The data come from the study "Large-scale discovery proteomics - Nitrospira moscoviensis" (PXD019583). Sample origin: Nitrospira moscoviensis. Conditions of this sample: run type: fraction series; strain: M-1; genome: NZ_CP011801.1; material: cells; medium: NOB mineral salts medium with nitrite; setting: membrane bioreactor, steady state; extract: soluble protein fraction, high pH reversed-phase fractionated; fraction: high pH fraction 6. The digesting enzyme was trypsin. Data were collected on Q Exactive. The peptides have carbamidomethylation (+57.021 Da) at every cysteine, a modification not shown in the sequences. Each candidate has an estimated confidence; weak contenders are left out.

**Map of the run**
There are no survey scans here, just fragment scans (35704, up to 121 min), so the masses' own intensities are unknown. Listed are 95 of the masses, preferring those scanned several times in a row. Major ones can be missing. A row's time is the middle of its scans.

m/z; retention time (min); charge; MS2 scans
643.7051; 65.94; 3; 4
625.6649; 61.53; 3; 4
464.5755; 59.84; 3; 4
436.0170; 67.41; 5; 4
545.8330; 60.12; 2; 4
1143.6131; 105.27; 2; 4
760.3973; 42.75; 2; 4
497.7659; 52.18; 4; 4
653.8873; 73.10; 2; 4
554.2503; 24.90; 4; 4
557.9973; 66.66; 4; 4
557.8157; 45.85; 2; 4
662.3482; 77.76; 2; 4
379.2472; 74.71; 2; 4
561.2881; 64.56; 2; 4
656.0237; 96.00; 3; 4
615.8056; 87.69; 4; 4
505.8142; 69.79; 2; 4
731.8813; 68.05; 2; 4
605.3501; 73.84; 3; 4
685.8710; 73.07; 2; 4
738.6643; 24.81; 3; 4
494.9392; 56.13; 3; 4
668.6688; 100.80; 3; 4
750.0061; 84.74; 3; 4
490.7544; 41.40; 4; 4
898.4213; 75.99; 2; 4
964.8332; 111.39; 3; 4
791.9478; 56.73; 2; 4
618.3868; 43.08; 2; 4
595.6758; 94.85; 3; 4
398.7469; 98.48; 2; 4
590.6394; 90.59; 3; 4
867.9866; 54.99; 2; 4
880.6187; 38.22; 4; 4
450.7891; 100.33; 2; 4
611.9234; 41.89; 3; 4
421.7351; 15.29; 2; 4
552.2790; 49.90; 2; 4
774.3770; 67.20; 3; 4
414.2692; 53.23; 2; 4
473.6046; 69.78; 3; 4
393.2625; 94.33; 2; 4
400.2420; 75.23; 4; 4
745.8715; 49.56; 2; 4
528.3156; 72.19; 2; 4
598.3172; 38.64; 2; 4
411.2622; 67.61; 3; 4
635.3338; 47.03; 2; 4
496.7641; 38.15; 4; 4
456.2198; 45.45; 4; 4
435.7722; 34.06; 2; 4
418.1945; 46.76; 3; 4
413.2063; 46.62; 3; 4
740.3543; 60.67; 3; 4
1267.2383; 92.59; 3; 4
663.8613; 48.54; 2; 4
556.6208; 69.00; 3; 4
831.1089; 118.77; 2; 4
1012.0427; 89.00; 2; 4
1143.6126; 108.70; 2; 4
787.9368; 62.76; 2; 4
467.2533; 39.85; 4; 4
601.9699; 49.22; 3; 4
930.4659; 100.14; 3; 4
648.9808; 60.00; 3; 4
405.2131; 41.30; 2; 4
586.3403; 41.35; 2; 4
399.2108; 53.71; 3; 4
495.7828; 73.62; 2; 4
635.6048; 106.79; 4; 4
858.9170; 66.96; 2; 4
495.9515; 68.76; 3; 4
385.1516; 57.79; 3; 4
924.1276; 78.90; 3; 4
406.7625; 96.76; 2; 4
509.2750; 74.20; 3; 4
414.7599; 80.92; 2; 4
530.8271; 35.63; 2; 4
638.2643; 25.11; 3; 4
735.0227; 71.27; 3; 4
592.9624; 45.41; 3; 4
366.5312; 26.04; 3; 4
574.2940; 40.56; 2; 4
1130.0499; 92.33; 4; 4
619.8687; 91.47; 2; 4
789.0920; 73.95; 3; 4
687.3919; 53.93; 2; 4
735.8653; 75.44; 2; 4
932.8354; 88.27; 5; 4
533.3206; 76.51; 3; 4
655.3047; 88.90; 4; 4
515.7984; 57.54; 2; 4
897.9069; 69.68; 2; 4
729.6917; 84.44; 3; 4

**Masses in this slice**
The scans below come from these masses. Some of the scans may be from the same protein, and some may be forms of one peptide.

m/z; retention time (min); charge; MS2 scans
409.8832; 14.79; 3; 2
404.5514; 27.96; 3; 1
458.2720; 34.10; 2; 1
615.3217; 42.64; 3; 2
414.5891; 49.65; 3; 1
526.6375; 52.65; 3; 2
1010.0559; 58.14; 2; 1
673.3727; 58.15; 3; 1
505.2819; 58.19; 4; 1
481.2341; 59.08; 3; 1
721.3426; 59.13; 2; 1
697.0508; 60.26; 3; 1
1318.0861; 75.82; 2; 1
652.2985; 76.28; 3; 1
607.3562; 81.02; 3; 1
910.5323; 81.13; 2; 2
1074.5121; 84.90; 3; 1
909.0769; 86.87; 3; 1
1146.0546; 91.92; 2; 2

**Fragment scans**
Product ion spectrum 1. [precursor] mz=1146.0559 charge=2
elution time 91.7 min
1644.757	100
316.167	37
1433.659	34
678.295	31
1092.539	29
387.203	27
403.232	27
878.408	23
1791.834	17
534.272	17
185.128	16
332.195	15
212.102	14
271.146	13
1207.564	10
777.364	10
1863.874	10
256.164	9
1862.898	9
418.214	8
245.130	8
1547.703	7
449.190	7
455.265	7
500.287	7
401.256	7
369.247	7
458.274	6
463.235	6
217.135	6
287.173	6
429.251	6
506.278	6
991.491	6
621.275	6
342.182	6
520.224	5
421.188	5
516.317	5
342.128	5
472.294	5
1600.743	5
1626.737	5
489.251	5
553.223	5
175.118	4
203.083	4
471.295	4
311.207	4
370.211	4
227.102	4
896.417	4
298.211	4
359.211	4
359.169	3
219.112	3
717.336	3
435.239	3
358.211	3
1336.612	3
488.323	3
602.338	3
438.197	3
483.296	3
Fragment ions: 175.118 [y1], 449.190 [y4], 520.224 [y5], 621.275 [y6], 678.295 [y7], 777.364 [y8], 878.408 [y9], 991.491 [y10], 1092.539 [y11], 1207.564 [y12], 1336.612 [y13], 1433.659 [y14], 717.336 [y14++], 1547.703 [y15], 1644.757 [y16], 1791.834 [y17], 896.417 [y17++], 185.128 [b2], 316.167 [b3], 429.251 [b4], 500.287 [b5], 1626.737 [y16-H2O], 401.256 [a4], 472.294 [a5], 203.083 [internal AM], 212.102 [internal PN], 217.135 [internal MI-CO], 219.112 [internal AF], 227.102 [internal PE], 245.130 [internal MI], 332.195 [internal IAF], 342.128 [internal PED], 359.169 [internal FPN], 387.203 [internal AMIA], 438.197 [internal PNPE], 463.235 [internal MIAF], 553.223 [internal PNPED]
Proposed sequence: LAMIAFPNPEDTITVGTAGCGR
Estimated confidence: 0.99

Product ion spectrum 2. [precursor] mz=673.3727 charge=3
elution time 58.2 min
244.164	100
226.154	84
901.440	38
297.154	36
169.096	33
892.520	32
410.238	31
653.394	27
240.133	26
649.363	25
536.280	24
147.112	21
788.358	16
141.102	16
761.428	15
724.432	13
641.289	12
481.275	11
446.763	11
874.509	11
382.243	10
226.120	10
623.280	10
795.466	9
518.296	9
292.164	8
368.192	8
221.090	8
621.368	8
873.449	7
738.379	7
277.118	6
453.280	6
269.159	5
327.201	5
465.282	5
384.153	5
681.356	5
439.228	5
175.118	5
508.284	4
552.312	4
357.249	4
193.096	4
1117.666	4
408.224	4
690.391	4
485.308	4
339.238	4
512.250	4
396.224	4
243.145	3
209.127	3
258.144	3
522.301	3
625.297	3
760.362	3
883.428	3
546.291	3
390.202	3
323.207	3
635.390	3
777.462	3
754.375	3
Fragment ions: 147.112 [y1], 244.164 [y2], 357.249 [y3], 485.308 [y5], 653.394 [y7], 327.201 [y7++], 724.432 [y8], 795.466 [y9], 892.520 [y10], 446.763 [y10++], 1117.666 [y12], 221.090 [b2], 384.153 [b3], 512.250 [b4], 641.289 [b5], 788.358 [b6], 901.440 [b7], 226.154 [y2-H2O], 339.238 [y3-H2O], 623.280 [b5-H2O], 883.428 [b7-H2O], 193.096 [a2], 760.362 [a6], 873.449 [a7], 141.102 [internal PA-CO], 169.096 [internal PA], 240.133 [internal PAA], 258.144 [internal KE], 277.118 [internal EF], 292.164 [internal YK], 297.154 [internal APAG], 323.207 [internal PKP], 390.202 [internal EFL], 408.224 [internal PAAPA], 410.238 [internal PAGAI], 465.282 [internal PKPAA], 518.296 [internal KEFL]
Proposed sequence: YGYKEFLPKPAAPAGAIPK
Estimated confidence: 0.99

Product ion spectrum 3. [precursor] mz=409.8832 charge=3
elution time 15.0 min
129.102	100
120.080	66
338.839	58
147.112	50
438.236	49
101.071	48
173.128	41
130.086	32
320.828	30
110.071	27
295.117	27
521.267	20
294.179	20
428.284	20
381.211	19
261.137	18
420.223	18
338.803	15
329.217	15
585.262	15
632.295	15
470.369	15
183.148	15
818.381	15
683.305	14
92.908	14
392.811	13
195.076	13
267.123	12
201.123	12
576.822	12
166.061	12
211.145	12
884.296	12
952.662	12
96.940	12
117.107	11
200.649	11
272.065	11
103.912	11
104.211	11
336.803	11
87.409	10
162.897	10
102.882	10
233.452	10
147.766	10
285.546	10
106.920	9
Fragment ions: 147.112 [y1], 294.179 [y2], 381.211 [y3], 438.236 [y4], 585.262 [y5], 329.217 [b3], 428.284 [b4], 129.102 [y1-H2O], 130.086 [y1-NH3], 420.223 [y4-H2O], 521.267 [y5-CH4SO], 211.145 [b2-NH3], 101.071 [immonium Q], 120.080 [immonium F]
Proposed sequence: KVTVSQM(+15.99)GSFK
Estimated confidence: 0.99

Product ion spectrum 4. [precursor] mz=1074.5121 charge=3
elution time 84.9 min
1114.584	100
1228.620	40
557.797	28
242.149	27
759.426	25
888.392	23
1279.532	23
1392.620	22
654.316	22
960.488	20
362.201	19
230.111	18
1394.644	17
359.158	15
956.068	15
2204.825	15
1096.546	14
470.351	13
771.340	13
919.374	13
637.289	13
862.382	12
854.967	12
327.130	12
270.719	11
Fragment ions: 362.201 [y3], 759.426 [y8], 960.488 [y10], 1114.584 [y12], 557.797 [y12++], 1228.620 [y13], 888.392 [b8], 1279.532 [b11], 1392.620 [b12], 1096.546 [y12-H2O], 230.111 [internal TQ], 242.149 [internal IQ]
Proposed sequence: GHMGITQYEDFIQTDAAINPGNSGGALVNTK isolated at M+2
Estimated confidence: 0.55

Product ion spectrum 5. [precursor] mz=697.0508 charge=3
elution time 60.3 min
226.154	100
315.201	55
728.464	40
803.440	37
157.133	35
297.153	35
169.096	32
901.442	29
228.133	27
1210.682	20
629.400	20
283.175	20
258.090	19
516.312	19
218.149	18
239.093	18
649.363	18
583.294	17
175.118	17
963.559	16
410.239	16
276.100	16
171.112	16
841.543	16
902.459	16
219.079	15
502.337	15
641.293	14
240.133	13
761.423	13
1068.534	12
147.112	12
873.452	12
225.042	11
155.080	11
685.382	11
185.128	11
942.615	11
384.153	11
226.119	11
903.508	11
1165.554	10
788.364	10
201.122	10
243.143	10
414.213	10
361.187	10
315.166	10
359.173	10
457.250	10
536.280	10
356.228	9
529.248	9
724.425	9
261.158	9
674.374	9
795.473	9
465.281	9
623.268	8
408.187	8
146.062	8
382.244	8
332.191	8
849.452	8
Relative to scan 2, this peptide measures about 71.03 Da heavier. Recurring here: that scan's b3, b5, b6 and b7. Shifted by that mass: that scan's y1 to 218.149 (y2 here), y2 to 315.201 (y3 here), y7 to 724.425 (y8 here), y8 to 795.473 (y9 here), y10 to 963.559 (y11 here).
Fragment ions: 218.149 [y2], 315.201 [y3], 724.425 [y8], 795.473 [y9], 963.559 [y11], 384.153 [b3], 641.293 [b5], 788.364 [b6], 901.442 [b7], 201.122 [y2-NH3], 873.452 [a7]
Proposed sequence: YGYKEFLPKPAAPAGAIPKA
Estimated confidence: 0.90

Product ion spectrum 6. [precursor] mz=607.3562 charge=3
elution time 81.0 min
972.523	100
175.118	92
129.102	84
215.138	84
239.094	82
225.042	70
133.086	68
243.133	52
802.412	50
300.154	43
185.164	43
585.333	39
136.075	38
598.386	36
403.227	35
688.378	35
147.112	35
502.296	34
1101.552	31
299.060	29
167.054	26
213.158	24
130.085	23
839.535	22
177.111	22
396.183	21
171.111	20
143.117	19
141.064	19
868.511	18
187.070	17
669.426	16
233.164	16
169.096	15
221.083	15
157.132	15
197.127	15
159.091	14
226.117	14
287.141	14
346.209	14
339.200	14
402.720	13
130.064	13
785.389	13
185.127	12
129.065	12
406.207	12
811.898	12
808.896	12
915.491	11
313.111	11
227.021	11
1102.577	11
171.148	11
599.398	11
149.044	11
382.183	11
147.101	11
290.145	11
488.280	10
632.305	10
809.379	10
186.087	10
Fragment ions: 147.112 [y1], 598.386 [y5], 669.426 [y6], 839.535 [y8], 213.158 [b2], 129.102 [y1-H2O], 130.085 [y1-NH3], 185.164 [a2]
Proposed sequence: LVLAVGNEGQGLAPQLLK
Estimated confidence: 0.90
Probably co-isolated: IEGLNWVLDR/2 at m/z 607.83, with 175.118 [y1], 243.133 [b2], 290.145 [y2], 300.154 [b3], 403.227 [y3], 502.296 [y4], 688.378 [y5], 802.412 [y6], 972.523 [y8]

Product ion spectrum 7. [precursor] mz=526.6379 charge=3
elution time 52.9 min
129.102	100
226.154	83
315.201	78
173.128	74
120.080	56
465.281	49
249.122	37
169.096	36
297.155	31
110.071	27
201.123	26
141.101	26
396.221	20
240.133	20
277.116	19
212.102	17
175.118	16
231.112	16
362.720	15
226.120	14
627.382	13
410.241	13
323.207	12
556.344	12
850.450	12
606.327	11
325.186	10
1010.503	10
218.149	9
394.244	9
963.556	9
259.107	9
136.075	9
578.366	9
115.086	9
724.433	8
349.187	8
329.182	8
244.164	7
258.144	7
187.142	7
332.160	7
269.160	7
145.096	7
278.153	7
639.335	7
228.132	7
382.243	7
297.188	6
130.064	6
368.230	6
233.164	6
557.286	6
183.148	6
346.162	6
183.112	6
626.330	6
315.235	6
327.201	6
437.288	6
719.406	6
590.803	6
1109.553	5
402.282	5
Relative to scan 5, this peptide measures about 511.24 Da lighter. Recurring here: scan 5's y2, y3, y8 and y11.
Fragment ions: 218.149 [y2], 315.201 [y3], 556.344 [y6], 627.382 [y7], 724.433 [y8], 362.720 [y8++], 963.556 [y11], 277.116 [b2], 201.123 [y2-NH3], 259.107 [b2-H2O], 249.122 [a2], 240.133 [internal PAA], 297.155 [internal APAG], 323.207 [internal PKP], 368.230 [internal KPAA], 394.244 [internal PKPA], 410.241 [internal PAGAI], 465.281 [internal PKPAA], 120.080 [immonium F]
Proposed sequence: EFLPKPAAPAGAIPKA
Estimated confidence: 0.90

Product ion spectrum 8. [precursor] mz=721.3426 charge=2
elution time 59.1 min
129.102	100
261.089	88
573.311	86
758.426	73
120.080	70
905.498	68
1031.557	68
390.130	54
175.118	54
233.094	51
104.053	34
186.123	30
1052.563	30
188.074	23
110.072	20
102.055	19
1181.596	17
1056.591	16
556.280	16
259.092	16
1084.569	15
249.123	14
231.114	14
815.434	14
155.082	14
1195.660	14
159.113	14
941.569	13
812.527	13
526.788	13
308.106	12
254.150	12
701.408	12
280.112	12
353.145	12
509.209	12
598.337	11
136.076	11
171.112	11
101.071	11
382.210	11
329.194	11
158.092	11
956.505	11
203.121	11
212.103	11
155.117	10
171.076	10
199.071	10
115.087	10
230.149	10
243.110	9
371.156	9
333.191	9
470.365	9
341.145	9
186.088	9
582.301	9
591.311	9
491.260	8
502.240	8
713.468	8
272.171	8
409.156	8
Fragment ions: 175.118 [y1], 272.171 [y2], 329.194 [y3], 573.311 [y5], 701.408 [y6], 758.426 [y7], 905.498 [y8], 1052.563 [y9], 526.788 [y9++], 1181.596 [y10], 591.311 [y10++], 261.089 [b2], 390.130 [b3], 158.092 [y1-NH3], 556.280 [y5-NH3], 582.301 [y10-H2O++], 233.094 [a2], 155.082 [internal GP], 186.123 [internal GK], 259.092 [internal EE], 333.191 [internal FGK], 102.055 [immonium E], 104.053 [immonium M], 120.080 [immonium F]
Proposed sequence: MEEFFGKPFGPR
Estimated confidence: 0.90
Probably co-isolated: VMRDEVLLQLAR/2 at m/z 721.91, with 231.114 [b2], 502.240 [b4], 713.468 [y6], 812.527 [y7], 941.569 [y8]

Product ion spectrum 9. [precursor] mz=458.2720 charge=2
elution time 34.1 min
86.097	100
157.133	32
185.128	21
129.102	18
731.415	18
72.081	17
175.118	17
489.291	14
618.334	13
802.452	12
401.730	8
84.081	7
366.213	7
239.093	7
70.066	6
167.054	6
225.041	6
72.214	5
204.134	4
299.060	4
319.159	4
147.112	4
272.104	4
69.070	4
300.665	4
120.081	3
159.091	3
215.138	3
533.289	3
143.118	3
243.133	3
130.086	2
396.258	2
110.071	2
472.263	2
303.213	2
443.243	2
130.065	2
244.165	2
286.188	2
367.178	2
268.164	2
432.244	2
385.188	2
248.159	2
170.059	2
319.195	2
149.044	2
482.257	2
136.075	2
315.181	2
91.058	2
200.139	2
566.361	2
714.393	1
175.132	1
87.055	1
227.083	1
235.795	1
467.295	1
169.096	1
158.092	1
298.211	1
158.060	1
Fragment ions: 175.118 [y1], 303.213 [y2], 489.291 [y3], 618.334 [y4], 731.415 [y5], 366.213 [y5++], 802.452 [y6], 401.730 [y6++], 185.128 [b2], 298.211 [b3], 158.092 [y1-NH3], 286.188 [y2-NH3], 472.263 [y3-NH3], 300.665 [y4-H2O++], 714.393 [y5-NH3], 157.133 [a2], 215.138 [internal LE-CO], 243.133 [internal LE], 315.181 [internal WK], 84.081 [immonium K-NH3], 86.097 [immonium L/I], 159.091 [immonium W]
Proposed sequence: IALEWKR
Estimated confidence: 0.99
Probably co-isolated: AVKPAVVNIYATK/3 at m/z 458.61, with 147.112 [y1], 248.159 [y2], 319.195 [y3], 396.258 [b4], 467.295 [b5], 482.257 [y4], 566.361 [b6]

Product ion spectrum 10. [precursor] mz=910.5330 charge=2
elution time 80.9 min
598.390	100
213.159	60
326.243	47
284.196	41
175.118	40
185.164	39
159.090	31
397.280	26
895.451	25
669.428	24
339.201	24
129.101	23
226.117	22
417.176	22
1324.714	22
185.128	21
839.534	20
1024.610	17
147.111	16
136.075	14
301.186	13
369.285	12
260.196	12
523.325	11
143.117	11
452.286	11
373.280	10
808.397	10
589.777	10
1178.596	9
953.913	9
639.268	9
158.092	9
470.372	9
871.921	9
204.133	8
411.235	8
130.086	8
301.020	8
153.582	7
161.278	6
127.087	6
Same neutral mass as scan 6, in a different charge state and at about the same time. Recurring here: scan 6's b2, y1, y5, y6 and y8.
Fragment ions: 147.111 [y1], 260.196 [y2], 373.280 [y3], 598.390 [y5], 669.428 [y6], 839.534 [y8], 1024.610 [y10], 1324.714 [y13], 213.159 [b2], 326.243 [b3], 397.280 [b4], 129.101 [y1-H2O], 130.086 [y1-NH3], 185.164 [a2], 369.285 [a4], 185.128 [internal LA], 226.117 [internal PQ], 284.196 [internal VLA], 339.201 [internal PQL], 452.286 [internal PQLL]
Proposed sequence: LVLAVGNEGQGLAPQLLK
Estimated confidence: 0.99

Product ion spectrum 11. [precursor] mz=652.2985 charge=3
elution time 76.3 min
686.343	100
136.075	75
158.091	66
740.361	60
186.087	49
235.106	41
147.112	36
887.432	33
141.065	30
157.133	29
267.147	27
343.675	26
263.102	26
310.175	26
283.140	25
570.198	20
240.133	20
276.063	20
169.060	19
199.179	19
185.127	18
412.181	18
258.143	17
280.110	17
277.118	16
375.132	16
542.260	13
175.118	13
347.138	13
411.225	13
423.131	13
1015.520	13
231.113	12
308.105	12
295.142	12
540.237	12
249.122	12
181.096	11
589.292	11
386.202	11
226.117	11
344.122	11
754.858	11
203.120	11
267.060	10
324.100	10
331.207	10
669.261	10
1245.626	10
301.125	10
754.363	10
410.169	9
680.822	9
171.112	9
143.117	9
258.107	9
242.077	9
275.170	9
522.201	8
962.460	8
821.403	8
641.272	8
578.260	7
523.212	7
Fragment ions: 147.112 [y1], 310.175 [y2], 411.225 [y3], 542.260 [y4], 740.361 [y6], 887.432 [y7], 1015.520 [y8], 1245.626 [y10], 680.822 [y11++], 754.363 [y12++], 186.087 [b2], 169.060 [b2-NH3], 158.091 [a2], 410.169 [internal DFF], 136.075 [immonium Y], 754.858 [y12++ M+1]
Proposed sequence: NADFFDTEKFPTMTYK
Estimated confidence: 0.99
Probably co-isolated: FFCDVYCFEPGQEQK/3 at m/z 651.94, with 275.170 [y2], 295.142 [b2], 570.198 [b4], 589.292 [y5], 686.343 [y6], 962.460 [y8]

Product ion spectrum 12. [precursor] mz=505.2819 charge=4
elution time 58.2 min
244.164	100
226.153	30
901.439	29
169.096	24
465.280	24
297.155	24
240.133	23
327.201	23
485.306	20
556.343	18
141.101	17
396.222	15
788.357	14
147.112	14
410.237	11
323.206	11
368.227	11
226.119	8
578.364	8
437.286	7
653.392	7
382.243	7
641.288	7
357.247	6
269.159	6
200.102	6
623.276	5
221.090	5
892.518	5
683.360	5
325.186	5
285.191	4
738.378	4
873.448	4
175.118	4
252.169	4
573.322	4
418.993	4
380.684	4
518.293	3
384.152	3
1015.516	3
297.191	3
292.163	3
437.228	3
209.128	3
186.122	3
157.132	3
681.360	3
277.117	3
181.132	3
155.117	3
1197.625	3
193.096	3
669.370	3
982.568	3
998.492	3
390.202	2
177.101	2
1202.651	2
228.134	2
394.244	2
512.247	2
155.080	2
Same neutral mass as scan 2, at another charge and at about the same time. The peaks in common include scan 2's b7, y1, y2, y3, y5, y7, y7++ and y10.
Fragment ions: 147.112 [y1], 244.164 [y2], 357.247 [y3], 485.306 [y5], 556.343 [y6], 653.392 [y7], 327.201 [y7++], 892.518 [y10], 221.090 [b2], 384.152 [b3], 512.247 [b4], 641.288 [b5], 788.357 [b6], 901.439 [b7], 998.492 [b8], 683.360 [b12++], 226.153 [y2-H2O], 623.276 [b5-H2O], 193.096 [a2], 873.448 [a7], 141.101 [internal PA-CO], 169.096 [internal PA], 200.102 [internal AGA], 226.119 [internal PAG], 240.133 [internal PAA], 277.117 [internal EF], 292.163 [internal YK], 297.155 [internal APAG], 297.191 [internal KPA], 323.206 [internal PKP], 368.227 [internal KPAA], 390.202 [internal EFL], 394.244 [internal PKPA], 410.237 [internal PAGAI], 465.280 [internal PKPAA], 518.293 [internal KEFL]
Proposed sequence: YGYKEFLPKPAAPAGAIPK
Estimated confidence: 0.99

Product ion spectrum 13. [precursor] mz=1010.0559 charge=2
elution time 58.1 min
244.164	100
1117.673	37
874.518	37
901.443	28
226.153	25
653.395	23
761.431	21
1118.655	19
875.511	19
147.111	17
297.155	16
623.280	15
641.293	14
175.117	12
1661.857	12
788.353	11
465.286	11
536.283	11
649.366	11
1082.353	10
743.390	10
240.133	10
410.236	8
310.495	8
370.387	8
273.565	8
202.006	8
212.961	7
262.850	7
Fragment ions: 147.111 [y1], 244.164 [y2], 653.395 [y7], 1117.673 [y12], 641.293 [b5], 788.353 [b6], 901.443 [b7], 1661.857 [b16], 226.153 [y2-H2O], 875.511 [y10-NH3], 623.280 [b5-H2O], 240.133 [internal PAA], 297.155 [internal APAG], 410.236 [internal PAGAI]
Proposed sequence: YGYKEFLPKPAAPAGAIPK isolated at M+1
Estimated confidence: 0.90

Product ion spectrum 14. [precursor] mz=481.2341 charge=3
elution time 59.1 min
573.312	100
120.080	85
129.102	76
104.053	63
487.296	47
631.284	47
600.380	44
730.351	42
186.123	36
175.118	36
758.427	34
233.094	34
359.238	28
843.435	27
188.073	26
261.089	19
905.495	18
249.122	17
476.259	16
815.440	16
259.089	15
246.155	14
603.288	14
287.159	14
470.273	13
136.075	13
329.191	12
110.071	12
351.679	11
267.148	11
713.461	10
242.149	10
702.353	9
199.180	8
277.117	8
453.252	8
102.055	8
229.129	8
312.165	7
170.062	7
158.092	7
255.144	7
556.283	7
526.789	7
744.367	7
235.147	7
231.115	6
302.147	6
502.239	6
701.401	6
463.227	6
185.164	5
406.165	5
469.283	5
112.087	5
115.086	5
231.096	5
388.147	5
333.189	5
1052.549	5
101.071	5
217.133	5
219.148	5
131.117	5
Same neutral mass as scan 8, in a different charge state and at about the same time. Shared peaks include scan 8's b2, y1, y3, y5, y6, y7, y8 and y9++.
Fragment ions: 175.118 [y1], 329.191 [y3], 476.259 [y4], 573.312 [y5], 287.159 [y5++], 701.401 [y6], 758.427 [y7], 905.495 [y8], 453.252 [y8++], 526.789 [y9++], 261.089 [b2], 158.092 [y1-NH3], 255.144 [y2-NH3], 312.165 [y3-NH3], 556.283 [y5-NH3], 233.094 [a2], 186.123 [internal GK], 231.096 [internal EE-CO], 249.122 [internal EF-CO], 259.089 [internal EE], 277.117 [internal EF], 302.147 [internal PFG], 333.189 [internal FGK], 102.055 [immonium E], 104.053 [immonium M], 112.087 [immonium R-NH3], 120.080 [immonium F]
Proposed sequence: MEEFFGKPFGPR
Estimated confidence: 0.99
Probably co-isolated: VMRDEVLLQLAR/3 at m/z 481.61, with 231.115 [b2], 246.155 [y2], 359.238 [y3], 487.296 [y4], 502.239 [b4], 600.380 [y5], 631.284 [b5], 713.461 [y6], 730.351 [b6], 843.435 [b7]

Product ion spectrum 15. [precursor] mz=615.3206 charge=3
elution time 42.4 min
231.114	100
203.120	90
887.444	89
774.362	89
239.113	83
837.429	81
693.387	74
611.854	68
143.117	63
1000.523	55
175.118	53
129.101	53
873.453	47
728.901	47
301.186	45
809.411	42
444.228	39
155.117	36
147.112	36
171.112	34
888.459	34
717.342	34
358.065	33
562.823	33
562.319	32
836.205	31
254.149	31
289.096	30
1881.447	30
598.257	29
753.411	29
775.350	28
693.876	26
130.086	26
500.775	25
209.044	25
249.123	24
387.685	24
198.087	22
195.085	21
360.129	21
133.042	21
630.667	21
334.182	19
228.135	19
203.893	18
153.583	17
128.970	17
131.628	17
Fragment ions: 175.118 [y1], 753.411 [y6], 562.319 [y10++], 611.854 [y11++], 693.387 [y12++], 728.901 [y13++], 837.429 [y15++], 171.112 [b2], 228.135 [b3], 774.362 [b8-H2O], 143.117 [a2], 289.096 [internal AGC], 133.042 [immonium C(cam)], 562.823 [y10++ M+1]
Proposed sequence: VAGCAYVATVVPNNPRR
Estimated confidence: 0.99

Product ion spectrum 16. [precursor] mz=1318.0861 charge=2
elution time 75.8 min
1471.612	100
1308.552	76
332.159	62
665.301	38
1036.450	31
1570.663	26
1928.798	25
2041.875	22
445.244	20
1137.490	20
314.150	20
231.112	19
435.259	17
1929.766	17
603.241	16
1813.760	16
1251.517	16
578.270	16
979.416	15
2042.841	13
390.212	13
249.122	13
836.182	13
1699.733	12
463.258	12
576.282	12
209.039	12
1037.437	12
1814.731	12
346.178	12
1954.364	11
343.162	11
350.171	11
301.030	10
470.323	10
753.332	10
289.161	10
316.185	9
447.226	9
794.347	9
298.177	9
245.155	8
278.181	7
Fragment ions: 289.161 [y2], 390.212 [y3], 578.270 [y5], 665.301 [y6], 794.347 [y7], 979.416 [y9], 1036.450 [y10], 1137.490 [y11], 1251.517 [y12], 1308.552 [y13], 1471.612 [y14], 1570.663 [y15], 1699.733 [y16], 1813.760 [y17], 1928.798 [y18], 2041.875 [y19], 249.122 [b2], 350.171 [b3], 463.258 [b4], 231.112 [b2-H2O], 332.159 [b3-H2O], 445.244 [b4-H2O], 576.282 [b5-H2O], 435.259 [a4], 298.177 [internal TTI-H2O], 316.185 [internal TTI], 343.162 [internal LDN], 346.178 [internal TIM], 447.226 [internal TTIM]
Proposed sequence: FTTIMLDNEVYGNTGGQESGMTNR
Estimated confidence: 0.99

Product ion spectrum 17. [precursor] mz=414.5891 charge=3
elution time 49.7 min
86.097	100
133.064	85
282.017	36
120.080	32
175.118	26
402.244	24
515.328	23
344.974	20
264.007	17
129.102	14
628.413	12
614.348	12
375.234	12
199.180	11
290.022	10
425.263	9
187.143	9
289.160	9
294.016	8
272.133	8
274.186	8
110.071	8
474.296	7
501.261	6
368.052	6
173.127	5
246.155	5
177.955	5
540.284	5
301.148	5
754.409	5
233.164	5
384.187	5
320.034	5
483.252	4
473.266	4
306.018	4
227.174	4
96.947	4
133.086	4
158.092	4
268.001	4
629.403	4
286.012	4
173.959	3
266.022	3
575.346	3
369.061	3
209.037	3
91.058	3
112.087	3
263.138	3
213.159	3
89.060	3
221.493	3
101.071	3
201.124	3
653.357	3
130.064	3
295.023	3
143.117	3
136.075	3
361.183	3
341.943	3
Fragment ions: 175.118 [y1], 289.160 [y2], 402.244 [y3], 515.328 [y4], 628.413 [y5], 301.148 [b3], 501.261 [b5], 614.348 [b6], 158.092 [y1-NH3], 272.133 [y2-NH3], 384.187 [b4-H2O], 483.252 [b5-H2O], 473.266 [a5], 86.097 [immonium L/I], 112.087 [immonium R-NH3]
Proposed sequence: KGDTVLILINR
Estimated confidence: 0.99

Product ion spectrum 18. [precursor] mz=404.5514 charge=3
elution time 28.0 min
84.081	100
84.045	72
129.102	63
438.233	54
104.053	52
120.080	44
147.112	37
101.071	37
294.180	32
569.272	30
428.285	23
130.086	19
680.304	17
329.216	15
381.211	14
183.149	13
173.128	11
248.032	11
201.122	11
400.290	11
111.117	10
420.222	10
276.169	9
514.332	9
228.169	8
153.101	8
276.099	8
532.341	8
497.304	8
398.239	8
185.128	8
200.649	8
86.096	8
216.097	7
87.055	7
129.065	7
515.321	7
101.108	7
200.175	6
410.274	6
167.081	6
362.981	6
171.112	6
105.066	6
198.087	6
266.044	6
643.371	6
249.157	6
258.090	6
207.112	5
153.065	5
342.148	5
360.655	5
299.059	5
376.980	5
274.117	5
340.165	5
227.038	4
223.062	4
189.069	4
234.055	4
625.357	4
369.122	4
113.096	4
Relative to scan 3, the neutral mass is about 16.00 Da lighter. The peaks in common include that scan's b3, b4, y1, y2, y3 and y4. Shifted by that mass: that scan's y5 to 569.272.
Fragment ions: 147.112 [y1], 294.180 [y2], 381.211 [y3], 438.233 [y4], 569.272 [y5], 228.169 [b2], 329.216 [b3], 428.285 [b4], 515.321 [b5], 643.371 [b6], 129.102 [y1-H2O], 130.086 [y1-NH3], 276.169 [y2-H2O], 420.222 [y4-H2O], 680.304 [y6-NH3], 340.165 [y6-H2O++], 410.274 [b4-H2O], 497.304 [b5-H2O], 249.157 [b5-H2O++], 625.357 [b6-H2O], 101.108 [a1], 200.175 [a2], 400.290 [a4], 173.128 [internal VT-CO], 189.069 [internal MG], 198.087 [internal SQ-H2O], 201.122 [internal VT], 216.097 [internal SQ], 258.090 [internal MGS-H2O], 276.099 [internal MGS], 84.045 [immonium Q-NH3], 84.081 [immonium K-NH3], 101.071 [immonium Q], 104.053 [immonium M], 120.080 [immonium F]
Proposed sequence: KVTVSQMGSFK
Estimated confidence: 0.99

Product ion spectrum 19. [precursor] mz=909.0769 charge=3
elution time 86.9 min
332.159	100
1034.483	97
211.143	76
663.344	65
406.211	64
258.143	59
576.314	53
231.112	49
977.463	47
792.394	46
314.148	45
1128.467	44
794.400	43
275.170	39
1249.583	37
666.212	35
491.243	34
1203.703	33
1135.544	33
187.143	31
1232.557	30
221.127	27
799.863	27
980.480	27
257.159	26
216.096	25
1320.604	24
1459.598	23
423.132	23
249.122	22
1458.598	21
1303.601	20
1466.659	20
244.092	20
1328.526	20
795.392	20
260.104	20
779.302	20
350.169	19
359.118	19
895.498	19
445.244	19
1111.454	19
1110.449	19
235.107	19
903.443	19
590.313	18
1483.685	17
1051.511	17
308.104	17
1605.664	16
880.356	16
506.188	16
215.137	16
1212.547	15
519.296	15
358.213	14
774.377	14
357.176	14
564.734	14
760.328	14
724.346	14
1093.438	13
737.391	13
Fragment ions: no assignments
Proposed sequence: none found

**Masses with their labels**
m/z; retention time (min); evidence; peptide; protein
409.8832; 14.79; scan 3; KVTVSQM(+15.99)GSFK; forB
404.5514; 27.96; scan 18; KVTVSQMGSFK; forB
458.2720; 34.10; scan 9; IALEWKR; OsmC family protein (A0A0K2G7D7)
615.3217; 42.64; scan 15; VAGCAYVATVVPNNPRR; forB
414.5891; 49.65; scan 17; KGDTVLILINR; Putative periplasmic serine endoprotease DegP-like (A0A0K2G6R1)
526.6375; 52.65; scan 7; EFLPKPAAPAGAIPKA; forB
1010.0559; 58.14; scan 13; YGYKEFLPKPAAPAGAIPK isolated at M+1; forB
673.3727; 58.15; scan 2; YGYKEFLPKPAAPAGAIPK; forB
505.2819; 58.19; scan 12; YGYKEFLPKPAAPAGAIPK; forB
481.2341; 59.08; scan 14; MEEFFGKPFGPR; Putative periplasmic serine endoprotease DegP-like (A0A0K2G6R1)
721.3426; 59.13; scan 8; MEEFFGKPFGPR; Putative periplasmic serine endoprotease DegP-like (A0A0K2G6R1)
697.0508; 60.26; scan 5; YGYKEFLPKPAAPAGAIPKA; forB
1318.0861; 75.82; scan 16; FTTIMLDNEVYGNTGGQESGMTNR; forB
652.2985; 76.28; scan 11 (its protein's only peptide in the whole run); NADFFDTEKFPTMTYK; Lipid/polyisoprenoid-binding YceI-like domain-containing protein (A0A0K2GIZ7) (rests on one peptide)
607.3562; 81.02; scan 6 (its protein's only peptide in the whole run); LVLAVGNEGQGLAPQLLK; Putative 23S rRNA methyltransferase RlmB (A0A0K2GFD9) (rests on one peptide)
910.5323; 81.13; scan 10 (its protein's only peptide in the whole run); LVLAVGNEGQGLAPQLLK; Putative 23S rRNA methyltransferase RlmB (A0A0K2GFD9) (rests on one peptide)
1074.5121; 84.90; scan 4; GHMGITQYEDFIQTDAAINPGNSGGALVNTK isolated at M+2 (uncertain); Putative periplasmic serine endoprotease DegP-like (A0A0K2G6R1), if the peptide is right
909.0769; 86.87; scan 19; unknown; -
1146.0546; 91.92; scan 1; LAMIAFPNPEDTITVGTAGCGR; forB

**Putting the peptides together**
- Scans 1, 2, 3, 5, 7, 12, 13, 15, 16 and 18: 7 peptides of 2-oxoacid:ferredoxin oxidoreductase, beta subunit (forB, A0A0K2G8D4). These scans cover residues 32-42, 62-83, 150-173, 197-213 and 280-299 of its 299 residues.
- Scans 8, 14 and 17: 2 peptides of Putative periplasmic serine endoprotease DegP-like (NITMOv2_0222, A0A0K2G6R1). These scans cover residues 87-98 and 471-481 of its 492 residues. Scan 4 may belong here too.